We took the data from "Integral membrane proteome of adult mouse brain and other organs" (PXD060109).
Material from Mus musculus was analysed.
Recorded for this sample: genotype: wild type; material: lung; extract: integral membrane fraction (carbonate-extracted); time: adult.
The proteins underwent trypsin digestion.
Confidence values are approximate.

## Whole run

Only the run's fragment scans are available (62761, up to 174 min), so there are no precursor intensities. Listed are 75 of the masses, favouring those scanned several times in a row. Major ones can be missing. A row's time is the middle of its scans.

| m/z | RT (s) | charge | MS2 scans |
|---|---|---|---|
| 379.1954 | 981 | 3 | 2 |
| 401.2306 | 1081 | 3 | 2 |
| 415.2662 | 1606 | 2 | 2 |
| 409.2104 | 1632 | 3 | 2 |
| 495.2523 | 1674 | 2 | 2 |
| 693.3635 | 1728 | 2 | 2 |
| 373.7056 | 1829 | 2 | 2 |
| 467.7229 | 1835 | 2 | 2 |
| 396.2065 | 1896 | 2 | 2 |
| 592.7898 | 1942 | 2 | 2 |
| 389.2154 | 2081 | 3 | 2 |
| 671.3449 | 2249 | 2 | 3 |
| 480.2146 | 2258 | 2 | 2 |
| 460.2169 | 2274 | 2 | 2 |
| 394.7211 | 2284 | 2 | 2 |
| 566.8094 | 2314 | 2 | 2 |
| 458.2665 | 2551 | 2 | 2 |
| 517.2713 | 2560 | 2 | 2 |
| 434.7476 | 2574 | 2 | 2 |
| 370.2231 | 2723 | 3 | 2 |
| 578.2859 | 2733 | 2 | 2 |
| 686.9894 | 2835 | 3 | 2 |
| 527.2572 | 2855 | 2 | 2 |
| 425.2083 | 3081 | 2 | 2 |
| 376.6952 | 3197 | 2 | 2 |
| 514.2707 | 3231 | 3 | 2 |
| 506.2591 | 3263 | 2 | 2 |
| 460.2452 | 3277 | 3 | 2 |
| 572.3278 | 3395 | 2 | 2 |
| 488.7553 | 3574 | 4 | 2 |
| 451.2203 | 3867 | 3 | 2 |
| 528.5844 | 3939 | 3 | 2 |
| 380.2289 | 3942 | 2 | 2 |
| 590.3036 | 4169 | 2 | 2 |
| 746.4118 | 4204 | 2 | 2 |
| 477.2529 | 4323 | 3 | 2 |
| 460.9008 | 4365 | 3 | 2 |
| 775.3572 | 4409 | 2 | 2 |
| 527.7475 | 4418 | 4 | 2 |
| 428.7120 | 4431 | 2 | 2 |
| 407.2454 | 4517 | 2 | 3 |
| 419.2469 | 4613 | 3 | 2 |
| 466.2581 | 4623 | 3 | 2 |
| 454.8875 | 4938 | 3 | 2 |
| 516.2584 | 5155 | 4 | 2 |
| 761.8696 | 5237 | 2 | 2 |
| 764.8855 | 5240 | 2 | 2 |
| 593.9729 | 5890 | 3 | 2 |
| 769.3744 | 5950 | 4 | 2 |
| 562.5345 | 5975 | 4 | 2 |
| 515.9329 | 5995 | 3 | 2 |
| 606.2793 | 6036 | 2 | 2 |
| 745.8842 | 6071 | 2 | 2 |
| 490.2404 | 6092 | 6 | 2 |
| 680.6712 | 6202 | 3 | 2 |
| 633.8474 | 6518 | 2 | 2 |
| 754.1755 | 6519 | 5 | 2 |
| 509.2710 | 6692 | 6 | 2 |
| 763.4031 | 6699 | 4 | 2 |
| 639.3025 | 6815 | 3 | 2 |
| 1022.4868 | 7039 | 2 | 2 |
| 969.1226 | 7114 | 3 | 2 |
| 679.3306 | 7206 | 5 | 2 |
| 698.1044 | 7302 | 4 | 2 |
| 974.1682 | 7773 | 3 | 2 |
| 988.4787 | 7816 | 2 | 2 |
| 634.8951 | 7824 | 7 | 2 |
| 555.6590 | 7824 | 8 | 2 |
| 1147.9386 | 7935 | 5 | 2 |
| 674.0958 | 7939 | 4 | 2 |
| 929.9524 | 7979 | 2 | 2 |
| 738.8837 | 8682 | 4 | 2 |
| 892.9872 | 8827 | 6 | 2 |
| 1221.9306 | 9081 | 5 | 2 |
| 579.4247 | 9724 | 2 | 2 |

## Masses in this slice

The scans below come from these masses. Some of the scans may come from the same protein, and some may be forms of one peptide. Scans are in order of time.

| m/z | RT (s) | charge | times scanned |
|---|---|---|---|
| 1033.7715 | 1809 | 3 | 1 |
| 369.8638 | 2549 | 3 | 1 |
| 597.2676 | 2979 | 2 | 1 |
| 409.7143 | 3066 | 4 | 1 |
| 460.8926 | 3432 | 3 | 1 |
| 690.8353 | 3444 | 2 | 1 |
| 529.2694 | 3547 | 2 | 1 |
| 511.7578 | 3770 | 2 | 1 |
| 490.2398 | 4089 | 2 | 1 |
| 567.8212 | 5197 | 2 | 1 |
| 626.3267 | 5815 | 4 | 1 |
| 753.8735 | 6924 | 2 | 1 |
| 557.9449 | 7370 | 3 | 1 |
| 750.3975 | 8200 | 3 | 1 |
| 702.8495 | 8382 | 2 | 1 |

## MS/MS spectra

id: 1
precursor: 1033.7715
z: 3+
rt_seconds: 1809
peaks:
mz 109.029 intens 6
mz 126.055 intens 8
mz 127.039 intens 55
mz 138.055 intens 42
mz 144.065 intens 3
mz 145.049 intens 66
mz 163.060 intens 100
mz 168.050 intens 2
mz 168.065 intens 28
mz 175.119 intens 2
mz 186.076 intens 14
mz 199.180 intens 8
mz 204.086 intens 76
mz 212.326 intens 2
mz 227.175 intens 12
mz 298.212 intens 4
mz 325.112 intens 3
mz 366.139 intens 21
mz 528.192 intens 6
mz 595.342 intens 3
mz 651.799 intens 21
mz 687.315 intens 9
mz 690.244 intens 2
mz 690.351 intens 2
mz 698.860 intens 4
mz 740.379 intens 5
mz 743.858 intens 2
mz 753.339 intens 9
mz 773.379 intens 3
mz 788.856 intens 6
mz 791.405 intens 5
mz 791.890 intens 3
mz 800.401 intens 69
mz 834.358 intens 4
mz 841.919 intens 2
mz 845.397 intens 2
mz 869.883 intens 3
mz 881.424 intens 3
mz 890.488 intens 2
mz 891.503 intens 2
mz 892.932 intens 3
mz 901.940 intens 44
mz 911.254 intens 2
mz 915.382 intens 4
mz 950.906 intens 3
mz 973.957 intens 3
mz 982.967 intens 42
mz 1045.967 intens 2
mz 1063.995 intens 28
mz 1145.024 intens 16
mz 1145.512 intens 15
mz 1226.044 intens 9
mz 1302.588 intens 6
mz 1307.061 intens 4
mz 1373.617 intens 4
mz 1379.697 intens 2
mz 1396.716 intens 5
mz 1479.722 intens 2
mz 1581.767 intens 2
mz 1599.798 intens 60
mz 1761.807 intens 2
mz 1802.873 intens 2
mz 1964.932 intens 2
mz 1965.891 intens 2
Assignment: ILAPEASHSN(HexNAc2Hex8)TTR
Confidence in the match: good
Source protein: Epithelial sodium channel subunit beta (Scnn1b, Q9WU38)
Labelled peaks: ox HexNAc fragment = 138.055; ox HexNAc fragment = 144.065; ox HexNAc-2H2O = 168.065; y1 = 175.119; ox HexNAc-H2O = 186.076; a2 = 199.180; ox HexNAc = 204.086; b2 = 227.175; b3 = 298.212; ox HexHexNAc = 366.139; ox Hex2HexNAc = 528.192; b6 = 595.342; Y0 2+ = 698.860; Y1 2+ = 800.401; Y2 2+ = 901.940; Y3 2+ = 982.967; Y4 2+ = 1063.995; Y5 2+ = 1145.024; Y0 = 1396.716; Y1 = 1599.798; Y2 = 1802.873; Y3 = 1964.932

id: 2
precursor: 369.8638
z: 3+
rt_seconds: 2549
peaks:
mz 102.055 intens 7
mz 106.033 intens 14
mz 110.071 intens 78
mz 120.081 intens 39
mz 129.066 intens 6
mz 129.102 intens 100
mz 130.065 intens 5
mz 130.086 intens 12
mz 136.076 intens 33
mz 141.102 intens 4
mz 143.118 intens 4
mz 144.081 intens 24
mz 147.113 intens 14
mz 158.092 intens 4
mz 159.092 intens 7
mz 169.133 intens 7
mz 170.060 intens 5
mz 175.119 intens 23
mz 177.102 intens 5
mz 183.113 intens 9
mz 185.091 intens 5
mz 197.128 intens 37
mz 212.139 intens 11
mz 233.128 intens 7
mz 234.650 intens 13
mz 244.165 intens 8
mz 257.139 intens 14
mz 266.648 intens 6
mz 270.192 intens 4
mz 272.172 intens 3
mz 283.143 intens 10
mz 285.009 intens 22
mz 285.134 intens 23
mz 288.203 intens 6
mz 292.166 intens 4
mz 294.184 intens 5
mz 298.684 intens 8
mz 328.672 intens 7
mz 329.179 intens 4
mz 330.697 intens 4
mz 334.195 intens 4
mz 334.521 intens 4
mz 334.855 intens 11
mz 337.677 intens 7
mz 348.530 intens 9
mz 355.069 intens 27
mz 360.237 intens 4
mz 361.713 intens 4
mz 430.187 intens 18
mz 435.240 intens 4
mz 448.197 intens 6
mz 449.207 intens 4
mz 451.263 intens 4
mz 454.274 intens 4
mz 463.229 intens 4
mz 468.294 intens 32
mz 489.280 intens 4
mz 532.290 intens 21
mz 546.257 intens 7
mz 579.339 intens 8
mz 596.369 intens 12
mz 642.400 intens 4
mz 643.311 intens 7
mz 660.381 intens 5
Assignment: HFYKPM(ox)LR
Confidence in the match: firm
Source protein: Diacylglycerol O-acyltransferase 1 (Dgat1, Q9Z2A7)
Labelled peaks: H immonium = 110.071; F immonium = 120.081; Y immonium = 136.076; y1-NH3 = 158.092; y1 = 175.119; y4-CH4SO 2+ = 234.650; a2 = 257.139; y4 2+ = 266.648; y2-H2O = 270.192; b2 = 285.134; y2 = 288.203; y5 2+ = 330.697; p-CH4SO 3+ = 348.530; b3-H2O = 430.187; y3 = 435.240; b3 = 448.197; y4-CH4SO = 468.294; y4 = 532.290; y5 = 660.381

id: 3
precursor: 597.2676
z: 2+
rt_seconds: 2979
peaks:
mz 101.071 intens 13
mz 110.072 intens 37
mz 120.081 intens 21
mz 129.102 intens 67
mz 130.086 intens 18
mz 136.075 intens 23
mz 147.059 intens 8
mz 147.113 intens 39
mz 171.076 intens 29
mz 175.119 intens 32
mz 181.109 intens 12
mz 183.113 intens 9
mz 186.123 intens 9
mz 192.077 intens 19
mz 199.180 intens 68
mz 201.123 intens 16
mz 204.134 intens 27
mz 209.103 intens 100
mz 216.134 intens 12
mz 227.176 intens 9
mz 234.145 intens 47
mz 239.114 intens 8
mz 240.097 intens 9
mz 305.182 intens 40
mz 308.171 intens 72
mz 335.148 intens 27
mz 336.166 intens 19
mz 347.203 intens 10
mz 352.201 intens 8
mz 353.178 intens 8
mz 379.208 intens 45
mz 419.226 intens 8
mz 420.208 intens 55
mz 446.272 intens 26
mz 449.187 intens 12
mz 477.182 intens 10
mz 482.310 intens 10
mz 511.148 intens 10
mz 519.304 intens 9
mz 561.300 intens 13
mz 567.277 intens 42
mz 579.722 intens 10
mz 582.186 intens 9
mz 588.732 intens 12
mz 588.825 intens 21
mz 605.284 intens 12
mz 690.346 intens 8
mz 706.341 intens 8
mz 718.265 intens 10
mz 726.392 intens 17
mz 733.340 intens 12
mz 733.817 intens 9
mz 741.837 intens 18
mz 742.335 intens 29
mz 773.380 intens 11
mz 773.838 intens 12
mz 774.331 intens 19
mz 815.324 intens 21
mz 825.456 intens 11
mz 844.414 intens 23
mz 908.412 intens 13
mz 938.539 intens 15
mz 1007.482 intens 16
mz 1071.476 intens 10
Assignment: AHVAPC(triox)FDASK
Confidence in the match: good
Source protein: Filamin-A (Flna, Q8BTM8)
Labelled peaks: H immonium = 110.072; F immonium = 120.081; y1-H2O = 129.102; y1-NH3 = 130.086; y1 = 147.113; a2 = 181.109; b2 = 209.103; y2-H2O = 216.134; y2 = 234.145; y3 = 305.182; b3 = 308.171; b4 = 379.208; y4 = 420.208; internal PC(triox)FD = 511.148; y5 = 567.277; internal PC(triox)FDA = 582.186; y6 = 718.265; b7 = 774.331; y7 = 815.324

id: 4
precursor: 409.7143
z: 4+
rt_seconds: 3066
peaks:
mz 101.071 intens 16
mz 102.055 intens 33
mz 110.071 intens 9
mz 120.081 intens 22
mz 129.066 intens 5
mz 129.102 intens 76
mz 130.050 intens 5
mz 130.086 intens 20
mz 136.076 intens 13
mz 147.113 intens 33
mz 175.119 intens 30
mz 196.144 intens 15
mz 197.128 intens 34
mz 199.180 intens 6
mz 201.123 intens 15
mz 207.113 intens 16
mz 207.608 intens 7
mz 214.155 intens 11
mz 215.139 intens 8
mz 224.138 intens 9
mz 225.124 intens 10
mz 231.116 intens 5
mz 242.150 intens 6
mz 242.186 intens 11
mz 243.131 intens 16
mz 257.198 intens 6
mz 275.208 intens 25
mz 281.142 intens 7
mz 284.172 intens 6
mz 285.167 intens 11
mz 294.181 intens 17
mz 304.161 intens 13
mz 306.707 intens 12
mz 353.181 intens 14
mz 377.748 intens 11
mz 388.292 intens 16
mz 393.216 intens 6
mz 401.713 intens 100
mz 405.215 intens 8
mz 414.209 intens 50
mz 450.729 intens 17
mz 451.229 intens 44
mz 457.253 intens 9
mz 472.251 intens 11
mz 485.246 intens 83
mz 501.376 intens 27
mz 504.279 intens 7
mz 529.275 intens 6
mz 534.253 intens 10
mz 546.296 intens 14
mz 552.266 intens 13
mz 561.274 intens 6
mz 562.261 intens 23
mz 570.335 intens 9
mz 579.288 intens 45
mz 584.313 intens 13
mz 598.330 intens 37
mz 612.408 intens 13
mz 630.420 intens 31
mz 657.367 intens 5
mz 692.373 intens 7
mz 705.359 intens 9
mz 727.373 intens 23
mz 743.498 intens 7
Assignment: VRSEGKQDALEEFK
Confidence in the match: good
Source protein: Phospholipid-transporting ATPase ABCA3 (Abca3, Q8R420)
Labelled peaks: Q immonium = 101.071; E immonium = 102.055; b2-NH3 2+ = 120.081; y1-H2O = 129.102; y1-NH3 = 130.086; y1 = 147.113; y2 = 294.181; b7 2+ = 393.216; y3-H2O = 405.215; b8 2+ = 450.729; b4 = 472.251; b5 = 529.275; y4-H2O = 534.253; y4 = 552.266; b6 = 657.367
Likely co-fragmented peptide: RQEALELIKK, charge 3, m/z 409.92; its peaks: y2 = 275.208; b2 = 285.167; y3 = 388.292; b3 = 414.209; b4 = 485.246; y4 = 501.376; b5 = 598.330; y5 = 630.420; b6 = 727.373; y6 = 743.498

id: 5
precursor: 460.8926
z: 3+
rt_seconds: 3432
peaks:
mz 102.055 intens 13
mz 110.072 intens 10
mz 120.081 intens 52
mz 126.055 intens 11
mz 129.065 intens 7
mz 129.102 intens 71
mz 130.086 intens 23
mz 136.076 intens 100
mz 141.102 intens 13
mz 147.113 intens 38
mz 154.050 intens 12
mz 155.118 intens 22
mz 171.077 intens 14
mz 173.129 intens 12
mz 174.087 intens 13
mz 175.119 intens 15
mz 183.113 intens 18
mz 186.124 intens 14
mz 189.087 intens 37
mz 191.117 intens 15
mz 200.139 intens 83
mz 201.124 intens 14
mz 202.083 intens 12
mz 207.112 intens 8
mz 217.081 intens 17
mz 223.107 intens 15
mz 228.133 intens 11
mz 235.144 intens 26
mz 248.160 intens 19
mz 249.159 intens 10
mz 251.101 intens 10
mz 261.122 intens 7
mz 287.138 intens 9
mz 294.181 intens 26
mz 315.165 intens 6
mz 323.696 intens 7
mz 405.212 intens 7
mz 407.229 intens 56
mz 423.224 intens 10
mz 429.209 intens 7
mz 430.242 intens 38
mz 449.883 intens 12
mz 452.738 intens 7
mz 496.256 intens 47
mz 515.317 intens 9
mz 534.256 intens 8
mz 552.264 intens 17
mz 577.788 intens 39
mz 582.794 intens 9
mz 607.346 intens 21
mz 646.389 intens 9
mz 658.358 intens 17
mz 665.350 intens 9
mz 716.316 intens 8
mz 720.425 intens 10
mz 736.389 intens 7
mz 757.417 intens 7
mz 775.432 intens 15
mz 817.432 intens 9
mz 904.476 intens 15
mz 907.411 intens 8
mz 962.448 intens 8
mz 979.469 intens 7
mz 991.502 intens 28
Relative to scan 4, this peptide measures about 255.17 Da lighter. Shared peaks include that scan's y1, y2 and y4. Shifted by that mass: scan 4's b4 to 217.081 (b2 here).
Assignment: SEGKQDALEEFK
Confidence in the match: firm
Source protein: Phospholipid-transporting ATPase ABCA3 (Abca3, Q8R420)
Labelled peaks: E immonium = 102.055; F immonium = 120.081; y1-H2O = 129.102; y1-NH3 = 130.086; y1 = 147.113; a2 = 189.087; b2 = 217.081; y2 = 294.181; internal EGK = 315.165; y3-H2O = 405.212; y3 = 423.224; internal GKQD = 429.209; y4-H2O = 534.256; y4 = 552.264; y10 2+ = 582.794; y5 = 665.350; b7 = 716.316; y6 = 736.389; y8-NH3 = 962.448; y8 = 979.469

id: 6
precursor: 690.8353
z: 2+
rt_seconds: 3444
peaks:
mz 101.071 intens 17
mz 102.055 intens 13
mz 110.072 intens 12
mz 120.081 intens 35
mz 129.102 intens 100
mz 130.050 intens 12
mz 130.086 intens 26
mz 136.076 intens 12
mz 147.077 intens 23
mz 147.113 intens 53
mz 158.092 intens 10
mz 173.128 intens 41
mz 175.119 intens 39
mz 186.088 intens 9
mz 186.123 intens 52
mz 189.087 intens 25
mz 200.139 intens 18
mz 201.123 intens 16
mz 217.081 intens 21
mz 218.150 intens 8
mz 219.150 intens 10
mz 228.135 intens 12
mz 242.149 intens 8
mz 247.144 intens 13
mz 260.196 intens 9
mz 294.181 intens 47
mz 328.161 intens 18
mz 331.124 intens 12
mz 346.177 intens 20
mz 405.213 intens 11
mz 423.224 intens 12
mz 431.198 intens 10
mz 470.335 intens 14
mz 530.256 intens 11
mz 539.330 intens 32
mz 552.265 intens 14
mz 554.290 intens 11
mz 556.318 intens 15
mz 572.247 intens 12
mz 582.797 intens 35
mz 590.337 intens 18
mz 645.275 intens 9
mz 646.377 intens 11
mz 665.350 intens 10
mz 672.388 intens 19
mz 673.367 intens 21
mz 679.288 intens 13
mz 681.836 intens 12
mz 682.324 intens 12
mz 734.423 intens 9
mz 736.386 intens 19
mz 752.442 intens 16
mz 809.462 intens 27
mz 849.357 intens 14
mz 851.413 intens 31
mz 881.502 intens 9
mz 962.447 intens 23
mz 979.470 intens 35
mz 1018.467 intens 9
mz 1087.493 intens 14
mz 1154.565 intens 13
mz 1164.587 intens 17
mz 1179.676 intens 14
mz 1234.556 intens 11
The same neutral mass as scan 5, at another charge and at about the same time. Shared peaks include scan 5's y1, y2, y3, y4, y5, y6, y8 and y10 2+.
Assignment: SEGKQDALEEFK
Confidence in the match: firm
Source protein: Phospholipid-transporting ATPase ABCA3 (Abca3, Q8R420)
Labelled peaks: Q immonium = 101.071; E immonium = 102.055; F immonium = 120.081; y1-H2O = 129.102; y1-NH3 = 130.086; y1 = 147.113; a2 = 189.087; b2 = 217.081; y2 = 294.181; y3-H2O = 405.213; y3 = 423.224; b5 = 530.256; y4 = 552.265; y9 2+ = 554.290; y10 2+ = 582.797; y5 = 665.350; p-NH3 2+ = 682.324; y6 = 736.386; y7 = 851.413; y8-NH3 = 962.447; y8 = 979.470; b10 = 1087.493; y10 = 1164.587; b11 = 1234.556

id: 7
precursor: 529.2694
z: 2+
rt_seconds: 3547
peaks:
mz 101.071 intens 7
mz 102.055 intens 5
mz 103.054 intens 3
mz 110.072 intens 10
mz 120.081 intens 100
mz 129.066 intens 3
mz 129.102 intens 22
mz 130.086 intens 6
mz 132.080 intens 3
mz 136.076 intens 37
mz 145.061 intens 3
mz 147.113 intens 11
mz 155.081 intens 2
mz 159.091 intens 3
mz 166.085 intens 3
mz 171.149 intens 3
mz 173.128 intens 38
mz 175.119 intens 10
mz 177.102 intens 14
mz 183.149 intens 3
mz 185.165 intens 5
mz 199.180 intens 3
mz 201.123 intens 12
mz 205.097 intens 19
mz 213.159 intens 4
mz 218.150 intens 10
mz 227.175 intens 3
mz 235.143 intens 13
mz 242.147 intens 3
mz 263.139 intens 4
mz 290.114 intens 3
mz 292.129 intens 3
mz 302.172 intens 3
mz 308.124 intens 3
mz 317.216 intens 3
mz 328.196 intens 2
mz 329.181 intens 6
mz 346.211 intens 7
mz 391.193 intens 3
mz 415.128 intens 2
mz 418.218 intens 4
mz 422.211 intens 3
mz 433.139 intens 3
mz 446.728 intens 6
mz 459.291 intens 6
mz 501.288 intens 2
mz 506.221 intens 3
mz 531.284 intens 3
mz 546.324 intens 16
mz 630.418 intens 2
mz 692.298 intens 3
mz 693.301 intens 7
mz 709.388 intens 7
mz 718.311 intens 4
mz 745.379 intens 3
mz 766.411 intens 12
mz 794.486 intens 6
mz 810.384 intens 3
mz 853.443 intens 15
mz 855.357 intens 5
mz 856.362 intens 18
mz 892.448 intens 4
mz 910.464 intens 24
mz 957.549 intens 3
Assignment: FGSGYSLQAK
Confidence in the match: firm
Source protein: Phospholipid-transporting ATPase ABCA3 (Abca3, Q8R420)
Labelled peaks: Q immonium = 101.071; F immonium = 120.081; y1-H2O = 129.102; y1-NH3 = 130.086; Y immonium = 136.076; internal GS = 145.061; y1 = 147.113; a2 = 177.102; y2-NH3 = 201.123; b2 = 205.097; y2 = 218.150; internal SGY-H2O = 290.114; b3 = 292.129; internal SGY = 308.124; y3-H2O = 328.196; y3-NH3 = 329.181; y3 = 346.211; y8-H2O 2+ = 418.218; y9-H2O 2+ = 446.728; y4 = 459.291; y5 = 546.324; y6 = 709.388; y7 = 766.411; y8 = 853.443; y9-H2O = 892.448; y9 = 910.464

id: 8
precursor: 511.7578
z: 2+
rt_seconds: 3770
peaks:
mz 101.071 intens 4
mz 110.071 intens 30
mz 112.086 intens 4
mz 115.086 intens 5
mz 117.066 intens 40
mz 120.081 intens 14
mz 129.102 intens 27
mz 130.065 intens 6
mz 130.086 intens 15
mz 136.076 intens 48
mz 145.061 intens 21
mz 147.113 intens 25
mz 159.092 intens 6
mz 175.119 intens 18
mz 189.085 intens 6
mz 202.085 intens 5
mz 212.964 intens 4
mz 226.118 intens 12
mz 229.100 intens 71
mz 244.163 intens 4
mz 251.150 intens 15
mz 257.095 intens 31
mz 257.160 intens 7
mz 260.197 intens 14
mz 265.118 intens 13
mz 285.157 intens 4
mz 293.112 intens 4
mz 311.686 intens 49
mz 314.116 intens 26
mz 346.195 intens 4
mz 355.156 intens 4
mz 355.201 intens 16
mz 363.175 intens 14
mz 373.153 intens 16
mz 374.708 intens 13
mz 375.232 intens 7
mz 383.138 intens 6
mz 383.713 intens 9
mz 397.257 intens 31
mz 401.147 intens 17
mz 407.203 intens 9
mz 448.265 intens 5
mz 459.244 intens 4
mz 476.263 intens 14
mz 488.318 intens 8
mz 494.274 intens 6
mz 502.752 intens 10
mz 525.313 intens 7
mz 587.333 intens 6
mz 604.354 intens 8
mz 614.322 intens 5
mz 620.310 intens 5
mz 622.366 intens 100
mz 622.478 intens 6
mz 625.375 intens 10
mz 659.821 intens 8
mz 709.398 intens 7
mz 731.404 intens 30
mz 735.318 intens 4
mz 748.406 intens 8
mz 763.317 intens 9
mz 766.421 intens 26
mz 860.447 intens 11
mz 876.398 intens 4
Assignment: C(pyrocam)LGSPQHLK
Confidence in the match: fair
Source protein: Phospholipid-transporting ATPase ABCA3 (Abca3, Q8R420) (or a close relative), if the peptide is right
Labelled peaks: Q immonium = 101.071; H immonium = 110.071; internal GS-CO = 117.066; y1-H2O = 129.102; y1-NH3 = 130.086; internal GS = 145.061; y1 = 147.113; internal PQ = 226.118; a2 = 229.100; internal HL = 251.150; b2 = 257.095; y2 = 260.197; y5 2+ = 311.686; b3 = 314.116; y6-H2O 2+ = 346.195; y6 2+ = 355.201; internal PQH = 363.175; b7-H2O 2+ = 373.153; y7-H2O 2+ = 374.708; b4-H2O = 383.138; y7 2+ = 383.713; y3 = 397.257; b4 = 401.147; internal PQHL = 476.263; p-H2O 2+ = 502.752; y4 = 525.313; y5 = 622.366; y6 = 709.398; a7 = 735.318; y7-H2O = 748.406; b7 = 763.317; y7 = 766.421; b8 = 876.398

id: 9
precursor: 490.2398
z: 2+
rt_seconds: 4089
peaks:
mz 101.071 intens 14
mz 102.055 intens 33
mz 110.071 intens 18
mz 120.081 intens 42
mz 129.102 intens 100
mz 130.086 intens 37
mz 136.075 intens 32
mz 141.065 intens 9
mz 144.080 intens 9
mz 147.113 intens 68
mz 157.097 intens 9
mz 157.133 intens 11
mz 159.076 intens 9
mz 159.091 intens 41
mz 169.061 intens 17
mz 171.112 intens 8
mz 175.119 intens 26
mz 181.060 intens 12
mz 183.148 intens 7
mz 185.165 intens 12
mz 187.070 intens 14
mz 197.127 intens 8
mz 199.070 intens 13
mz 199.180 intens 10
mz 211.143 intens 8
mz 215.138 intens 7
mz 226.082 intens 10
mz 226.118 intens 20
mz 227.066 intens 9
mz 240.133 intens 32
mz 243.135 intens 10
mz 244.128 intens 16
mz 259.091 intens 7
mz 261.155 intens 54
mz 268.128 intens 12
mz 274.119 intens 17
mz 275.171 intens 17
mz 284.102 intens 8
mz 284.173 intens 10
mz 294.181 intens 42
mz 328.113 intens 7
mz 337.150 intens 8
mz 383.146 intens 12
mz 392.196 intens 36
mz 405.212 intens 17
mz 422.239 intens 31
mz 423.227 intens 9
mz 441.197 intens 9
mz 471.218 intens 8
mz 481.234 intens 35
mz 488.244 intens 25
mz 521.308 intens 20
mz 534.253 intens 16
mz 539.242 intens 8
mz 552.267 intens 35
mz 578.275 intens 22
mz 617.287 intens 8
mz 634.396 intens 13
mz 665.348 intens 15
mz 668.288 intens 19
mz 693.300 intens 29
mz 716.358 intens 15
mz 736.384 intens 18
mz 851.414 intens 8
Compared with scan 5, this peptide measures about 401.19 Da lighter. Recurring here: that scan's y1, y2, y3, y4, y5 and y6.
Assignment: QDALEEFK
Confidence in the match: firm
Source protein: Phospholipid-transporting ATPase ABCA3 (Abca3, Q8R420)
Labelled peaks: a1 = 101.071; E immonium = 102.055; F immonium = 120.081; y1-H2O = 129.102; y1-NH3 = 130.086; y1 = 147.113; b2-H2O = 226.082; b2-NH3 = 227.066; y2 = 294.181; y3-H2O = 405.212; y3 = 423.227; p-H2O 2+ = 481.234; y4-H2O = 534.253; b5-H2O = 539.242; y4 = 552.267; y5 = 665.348; b6-H2O = 668.288; y6 = 736.384; y7 = 851.414
Likely co-fragmented peptide: VGAENVAIVEPSER, charge 3, m/z 490.59; its peaks: b2 = 157.097; y1 = 175.119; b5 = 471.218; y4 = 488.244; y5 = 617.287; y6 = 716.358

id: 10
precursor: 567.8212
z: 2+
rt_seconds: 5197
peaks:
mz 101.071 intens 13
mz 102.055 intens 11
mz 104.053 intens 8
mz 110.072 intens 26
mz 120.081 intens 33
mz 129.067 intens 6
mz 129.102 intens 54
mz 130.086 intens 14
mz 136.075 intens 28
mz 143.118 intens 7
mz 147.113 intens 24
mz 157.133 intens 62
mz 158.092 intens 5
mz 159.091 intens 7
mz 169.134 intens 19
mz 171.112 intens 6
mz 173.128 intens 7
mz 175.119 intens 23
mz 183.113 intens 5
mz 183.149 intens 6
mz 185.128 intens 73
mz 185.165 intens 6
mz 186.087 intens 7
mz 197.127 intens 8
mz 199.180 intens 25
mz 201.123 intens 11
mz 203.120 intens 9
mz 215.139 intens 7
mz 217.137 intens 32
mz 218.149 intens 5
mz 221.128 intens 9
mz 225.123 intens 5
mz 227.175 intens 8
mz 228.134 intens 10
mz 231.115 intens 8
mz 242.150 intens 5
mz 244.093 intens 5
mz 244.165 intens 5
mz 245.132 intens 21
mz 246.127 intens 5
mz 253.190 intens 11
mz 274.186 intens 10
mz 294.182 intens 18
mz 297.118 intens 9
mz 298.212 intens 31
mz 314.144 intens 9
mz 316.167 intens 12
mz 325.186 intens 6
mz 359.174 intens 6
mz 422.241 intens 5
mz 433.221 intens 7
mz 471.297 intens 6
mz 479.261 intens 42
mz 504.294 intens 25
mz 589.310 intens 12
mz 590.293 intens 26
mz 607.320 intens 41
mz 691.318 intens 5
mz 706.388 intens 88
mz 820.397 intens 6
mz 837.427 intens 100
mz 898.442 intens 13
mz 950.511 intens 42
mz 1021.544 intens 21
Assignment: LAIMVQGQFK
Confidence in the match: firm
Source protein: Phospholipid-transporting ATPase ABCA3 (Abca3, Q8R420) (or a close relative)
Labelled peaks: Q immonium = 101.071; M immonium = 104.053; F immonium = 120.081; y1-H2O = 129.102; y1-NH3 = 130.086; y1 = 147.113; a2 = 157.133; internal QG-CO = 158.092; b2 = 185.128; internal QG = 186.087; internal MV-CO = 203.120; internal IM-CO = 217.137; internal VQ = 228.134; internal MV = 231.115; internal IM = 245.132; y2 = 294.182; b3 = 298.212; internal QGQ = 314.144; internal AIM = 316.167; internal MVQ = 359.174; y3 = 422.241; y4 = 479.261; y5-NH3 = 590.293; y5 = 607.320; y6 = 706.388; y7-NH3 = 820.397; y7 = 837.427; y8 = 950.511; y9 = 1021.544

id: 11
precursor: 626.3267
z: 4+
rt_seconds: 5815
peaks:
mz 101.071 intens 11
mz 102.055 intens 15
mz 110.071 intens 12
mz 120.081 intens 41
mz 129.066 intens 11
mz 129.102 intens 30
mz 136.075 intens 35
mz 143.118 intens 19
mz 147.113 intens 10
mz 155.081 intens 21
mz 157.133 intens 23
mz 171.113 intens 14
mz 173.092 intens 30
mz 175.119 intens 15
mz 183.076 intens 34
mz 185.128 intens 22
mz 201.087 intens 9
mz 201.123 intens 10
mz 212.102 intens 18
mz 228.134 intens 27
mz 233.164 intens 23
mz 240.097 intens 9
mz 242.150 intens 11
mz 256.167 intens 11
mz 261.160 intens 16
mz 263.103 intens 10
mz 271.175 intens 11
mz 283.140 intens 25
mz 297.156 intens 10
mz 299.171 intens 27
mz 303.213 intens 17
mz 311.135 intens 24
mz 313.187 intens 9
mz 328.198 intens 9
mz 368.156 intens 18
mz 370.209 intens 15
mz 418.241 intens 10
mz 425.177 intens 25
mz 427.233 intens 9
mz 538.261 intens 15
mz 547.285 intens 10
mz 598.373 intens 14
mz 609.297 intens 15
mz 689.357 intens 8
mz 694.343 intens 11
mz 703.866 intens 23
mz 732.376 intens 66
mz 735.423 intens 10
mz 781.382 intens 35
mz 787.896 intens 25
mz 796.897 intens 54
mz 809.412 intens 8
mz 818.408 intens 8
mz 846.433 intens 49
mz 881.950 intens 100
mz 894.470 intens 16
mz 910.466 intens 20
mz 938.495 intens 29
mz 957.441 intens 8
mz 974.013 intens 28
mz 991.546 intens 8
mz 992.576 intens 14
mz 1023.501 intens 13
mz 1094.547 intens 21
Assignment: EAGAGGLAIAVEGPSKAEISFEDRK
Confidence in the match: firm
Source protein: Filamin-A (Flna, Q8BTM8)
Labelled peaks: internal AG-CO = 101.071; a1 = 102.055; F immonium = 120.081; internal AG = 129.066; y1-H2O = 129.102; internal GL-CO = 143.118; y1 = 147.113; internal GP = 155.081; internal LA-CO = 157.133; internal GL = 171.113; a2 = 173.092; b2-H2O = 183.076; internal LA = 185.128; b2 = 201.087; internal IS = 201.123; internal GGL = 228.134; b3-H2O = 240.097; internal GLA = 242.150; internal AIA = 256.167; internal AGGL = 299.171; y2 = 303.213; b4-H2O = 311.135; internal PSK = 313.187; b5-H2O = 368.156; internal GPSK = 370.209; y3 = 418.241; b6-H2O = 425.177; b7-H2O = 538.261; y4 = 547.285; b8-H2O = 609.297; y5 = 694.343; y12 2+ = 703.866; y13 2+ = 732.376; y6 = 781.382; y14-H2O 2+ = 787.896; y14 2+ = 796.897; y15 2+ = 846.433; y16 2+ = 881.950; y7 = 894.470; y17 2+ = 938.495; y18 2+ = 974.013; y8 = 1023.501; y9 = 1094.547

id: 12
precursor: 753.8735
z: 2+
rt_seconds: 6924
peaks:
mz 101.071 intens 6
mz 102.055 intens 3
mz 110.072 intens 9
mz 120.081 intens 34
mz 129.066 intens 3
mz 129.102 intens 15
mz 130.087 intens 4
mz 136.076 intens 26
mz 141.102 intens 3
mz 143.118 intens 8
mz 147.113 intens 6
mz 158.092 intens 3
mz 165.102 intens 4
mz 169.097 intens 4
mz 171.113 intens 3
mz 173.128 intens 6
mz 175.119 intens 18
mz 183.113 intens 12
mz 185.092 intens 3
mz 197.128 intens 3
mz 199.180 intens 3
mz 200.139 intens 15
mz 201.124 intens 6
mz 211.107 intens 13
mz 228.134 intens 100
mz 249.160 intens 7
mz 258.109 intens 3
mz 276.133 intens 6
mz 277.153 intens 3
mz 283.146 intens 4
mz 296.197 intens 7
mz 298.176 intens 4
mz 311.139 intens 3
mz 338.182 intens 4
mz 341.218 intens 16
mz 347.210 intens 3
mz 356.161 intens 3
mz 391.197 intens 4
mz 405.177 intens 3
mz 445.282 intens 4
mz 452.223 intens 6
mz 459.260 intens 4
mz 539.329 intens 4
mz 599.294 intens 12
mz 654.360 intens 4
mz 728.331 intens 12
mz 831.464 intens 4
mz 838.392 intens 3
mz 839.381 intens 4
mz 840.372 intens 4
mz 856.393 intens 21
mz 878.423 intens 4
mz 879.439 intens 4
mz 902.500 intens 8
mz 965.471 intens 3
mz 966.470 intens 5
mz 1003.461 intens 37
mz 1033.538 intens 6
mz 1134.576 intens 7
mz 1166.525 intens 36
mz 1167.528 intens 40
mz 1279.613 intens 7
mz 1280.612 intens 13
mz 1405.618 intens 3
Assignment: LNIYFQEFNYR
Confidence in the match: firm
Source protein: Epithelial sodium channel subunit beta (Scnn1b, Q9WU38)
Labelled peaks: Q immonium = 101.071; E immonium = 102.055; F immonium = 120.081; Y immonium = 136.076; y1-NH3 = 158.092; y1 = 175.119; a2 = 200.139; b2-NH3 = 211.107; b2 = 228.134; internal IY-CO = 249.160; internal QE = 258.109; internal FQ = 276.133; internal IY = 277.153; internal YF-CO = 283.146; internal YF = 311.139; y2 = 338.182; b3 = 341.218; y5-NH3 2+ = 356.161; internal NIY = 391.197; internal FQE = 405.177; y3 = 452.223; y4 = 599.294; y5 = 728.331; y6 = 856.393; y7 = 1003.461; y8 = 1166.525; y8 isotope = 1167.528; y9 = 1279.613

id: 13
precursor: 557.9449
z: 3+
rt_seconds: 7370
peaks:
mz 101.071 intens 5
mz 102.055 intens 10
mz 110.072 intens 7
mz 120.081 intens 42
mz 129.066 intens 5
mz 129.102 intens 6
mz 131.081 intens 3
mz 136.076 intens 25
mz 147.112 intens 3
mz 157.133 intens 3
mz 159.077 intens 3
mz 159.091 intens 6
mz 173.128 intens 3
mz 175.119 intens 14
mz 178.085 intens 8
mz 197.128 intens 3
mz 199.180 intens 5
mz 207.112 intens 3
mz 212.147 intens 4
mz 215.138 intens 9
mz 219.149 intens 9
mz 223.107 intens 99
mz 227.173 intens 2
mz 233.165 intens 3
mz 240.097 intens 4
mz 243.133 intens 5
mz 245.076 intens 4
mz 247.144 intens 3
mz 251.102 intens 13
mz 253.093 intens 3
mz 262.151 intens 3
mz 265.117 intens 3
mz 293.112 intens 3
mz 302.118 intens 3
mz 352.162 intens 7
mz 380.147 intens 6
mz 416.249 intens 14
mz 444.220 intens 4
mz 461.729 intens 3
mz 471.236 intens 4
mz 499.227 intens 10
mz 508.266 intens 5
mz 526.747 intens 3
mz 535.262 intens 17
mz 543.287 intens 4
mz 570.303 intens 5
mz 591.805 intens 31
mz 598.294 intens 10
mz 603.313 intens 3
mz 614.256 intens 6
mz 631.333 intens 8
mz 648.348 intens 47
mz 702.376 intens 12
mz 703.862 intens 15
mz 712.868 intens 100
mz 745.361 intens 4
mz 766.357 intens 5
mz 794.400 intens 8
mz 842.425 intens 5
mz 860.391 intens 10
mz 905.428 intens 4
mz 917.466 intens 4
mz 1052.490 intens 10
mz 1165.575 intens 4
Assignment: no reliable match

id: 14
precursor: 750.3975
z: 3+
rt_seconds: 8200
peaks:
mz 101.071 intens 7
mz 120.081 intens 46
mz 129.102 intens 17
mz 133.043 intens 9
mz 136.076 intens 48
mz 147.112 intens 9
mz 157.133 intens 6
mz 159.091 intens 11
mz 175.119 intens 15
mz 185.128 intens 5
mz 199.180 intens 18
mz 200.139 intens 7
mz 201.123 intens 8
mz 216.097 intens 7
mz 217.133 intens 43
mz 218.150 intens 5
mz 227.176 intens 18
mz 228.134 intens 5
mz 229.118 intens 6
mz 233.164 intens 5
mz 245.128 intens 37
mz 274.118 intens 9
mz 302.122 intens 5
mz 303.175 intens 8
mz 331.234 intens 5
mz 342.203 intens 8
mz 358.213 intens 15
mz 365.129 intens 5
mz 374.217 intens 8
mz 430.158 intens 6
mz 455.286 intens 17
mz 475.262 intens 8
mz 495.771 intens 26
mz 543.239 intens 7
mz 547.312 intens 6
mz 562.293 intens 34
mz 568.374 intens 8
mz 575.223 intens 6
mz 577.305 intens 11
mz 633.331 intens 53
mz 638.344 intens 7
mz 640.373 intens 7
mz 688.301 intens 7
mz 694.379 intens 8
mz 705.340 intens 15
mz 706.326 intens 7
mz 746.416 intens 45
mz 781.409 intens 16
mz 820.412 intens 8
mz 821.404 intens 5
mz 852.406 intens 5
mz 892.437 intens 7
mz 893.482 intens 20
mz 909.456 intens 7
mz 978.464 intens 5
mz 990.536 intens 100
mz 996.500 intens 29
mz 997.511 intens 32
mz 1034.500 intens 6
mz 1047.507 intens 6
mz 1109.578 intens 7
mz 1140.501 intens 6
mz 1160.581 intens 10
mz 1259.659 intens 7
Assignment: LILDIGQEDYVPFLASTAGAR
Confidence in the match: firm
Source protein: Epithelial sodium channel subunit beta (Scnn1b, Q9WU38)
Labelled peaks: Q immonium = 101.071; F immonium = 120.081; Y immonium = 136.076; internal LA-CO = 157.133; y1 = 175.119; internal LA = 185.128; a2 = 199.180; internal LD-CO = 201.123; internal PF-CO = 217.133; b2 = 227.176; internal LD = 229.118; internal PF = 245.128; y3 = 303.175; internal ILD = 342.203; internal PFL = 358.213; y4 = 374.217; internal GQED = 430.158; b4 = 455.286; y5 = 475.262; y10 2+ = 495.771; y6 = 562.293; b5 = 568.374; y7 = 633.331; y8 = 746.416; y9 = 893.482; y10 = 990.536; b9 = 997.511; b10 = 1160.581; b11 = 1259.659

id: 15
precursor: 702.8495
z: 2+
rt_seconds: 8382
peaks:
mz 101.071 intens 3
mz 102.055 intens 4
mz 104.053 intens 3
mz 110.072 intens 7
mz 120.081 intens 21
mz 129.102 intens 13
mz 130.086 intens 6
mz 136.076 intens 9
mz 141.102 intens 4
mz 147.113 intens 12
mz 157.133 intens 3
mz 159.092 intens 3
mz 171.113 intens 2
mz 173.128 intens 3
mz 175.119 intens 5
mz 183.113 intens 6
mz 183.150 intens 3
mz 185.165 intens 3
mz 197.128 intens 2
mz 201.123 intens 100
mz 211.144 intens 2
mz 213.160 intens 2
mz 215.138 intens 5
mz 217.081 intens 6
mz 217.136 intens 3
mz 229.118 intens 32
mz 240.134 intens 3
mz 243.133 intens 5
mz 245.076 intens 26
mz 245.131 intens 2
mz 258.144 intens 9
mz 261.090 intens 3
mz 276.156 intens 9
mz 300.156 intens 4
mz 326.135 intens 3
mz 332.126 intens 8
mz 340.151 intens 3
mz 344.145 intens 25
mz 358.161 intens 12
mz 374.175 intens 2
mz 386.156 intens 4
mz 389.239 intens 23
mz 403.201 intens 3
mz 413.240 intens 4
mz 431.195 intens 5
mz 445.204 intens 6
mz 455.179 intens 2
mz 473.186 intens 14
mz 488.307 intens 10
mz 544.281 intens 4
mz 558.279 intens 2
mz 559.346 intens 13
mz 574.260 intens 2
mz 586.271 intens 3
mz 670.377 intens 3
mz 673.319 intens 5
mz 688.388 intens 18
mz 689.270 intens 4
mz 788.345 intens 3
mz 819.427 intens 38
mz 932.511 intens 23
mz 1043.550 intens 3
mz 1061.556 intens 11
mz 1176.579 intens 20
Assignment: DLDELMEAVLEK
Confidence in the match: firm
Source protein: Epithelial sodium channel subunit beta (Scnn1b, Q9WU38)
Labelled peaks: E immonium = 102.055; M immonium = 104.053; y1-H2O = 129.102; y1-NH3 = 130.086; y1 = 147.113; internal AV = 171.113; internal VL-CO = 185.165; a2 = 201.123; internal VL = 213.160; internal EL-CO = 215.138; internal DE-CO = 217.081; internal LM-CO = 217.136; b2 = 229.118; internal EL = 243.133; internal DE = 245.076; internal LM = 245.131; y2-H2O = 258.144; internal ME = 261.090; y2 = 276.156; internal EAV = 300.156; b3-H2O = 326.135; internal MEA = 332.126; internal LDE-H2O = 340.151; b3 = 344.145; internal LDE = 358.161; internal ELM = 374.175; y3 = 389.239; internal EAVL = 413.240; internal MEAV = 431.195; b4-H2O = 455.179; b4 = 473.186; y4 = 488.307; a5 = 558.279; y5 = 559.346; b5 = 586.271; y6-H2O = 670.377; y6 = 688.388; y7 = 819.427; y8 = 932.511; y9-H2O = 1043.550; y9 = 1061.556; y10 = 1176.579

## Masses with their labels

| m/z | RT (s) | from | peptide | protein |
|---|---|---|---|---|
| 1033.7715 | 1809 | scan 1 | ILAPEASHSN(HexNAc2Hex8)TTR | Scnn1b |
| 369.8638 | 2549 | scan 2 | HFYKPM(ox)LR | Dgat1 |
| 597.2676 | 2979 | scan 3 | AHVAPC(triox)FDASK | Flna |
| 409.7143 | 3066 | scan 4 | VRSEGKQDALEEFK | Abca3 |
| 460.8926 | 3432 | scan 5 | SEGKQDALEEFK | Abca3 |
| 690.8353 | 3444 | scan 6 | SEGKQDALEEFK | Abca3 |
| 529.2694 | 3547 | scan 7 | FGSGYSLQAK | Abca3 |
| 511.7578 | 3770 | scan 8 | C(pyrocam)LGSPQHLK (uncertain) | Abca3 (or a close relative), if the peptide is right |
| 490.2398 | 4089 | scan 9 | QDALEEFK | Abca3 |
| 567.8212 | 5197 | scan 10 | LAIMVQGQFK | Abca3 (or a close relative) |
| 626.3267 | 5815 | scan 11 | EAGAGGLAIAVEGPSKAEISFEDRK | Flna |
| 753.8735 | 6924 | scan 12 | LNIYFQEFNYR | Scnn1b |
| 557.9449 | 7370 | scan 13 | not assigned | - |
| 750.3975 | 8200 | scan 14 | LILDIGQEDYVPFLASTAGAR | Scnn1b |
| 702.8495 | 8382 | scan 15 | DLDELMEAVLEK | Scnn1b |

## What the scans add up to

- Scans 1, 12, 14 and 15: 4 peptides of Epithelial sodium channel subunit beta (Scnn1b, Q9WU38). These scans cover residues 114-138, 295-315 and 493-503 of its 638 residues.
- Scans 3 and 11: 2 peptides of Filamin-A (Flna, Q8BTM8). These scans cover residues 1152-1162 and 2265-2289 of its 2647 residues.
- Scans 4, 5, 6, 7, 9 and 10: 5 peptides of Phospholipid-transporting ATPase ABCA3 (Abca3, Q8R420). These scans cover residues 1584-1593 and 1605-1628 of its 1704 residues. 1 of the peptides could also come from a close relative. Scan 8 may belong here too.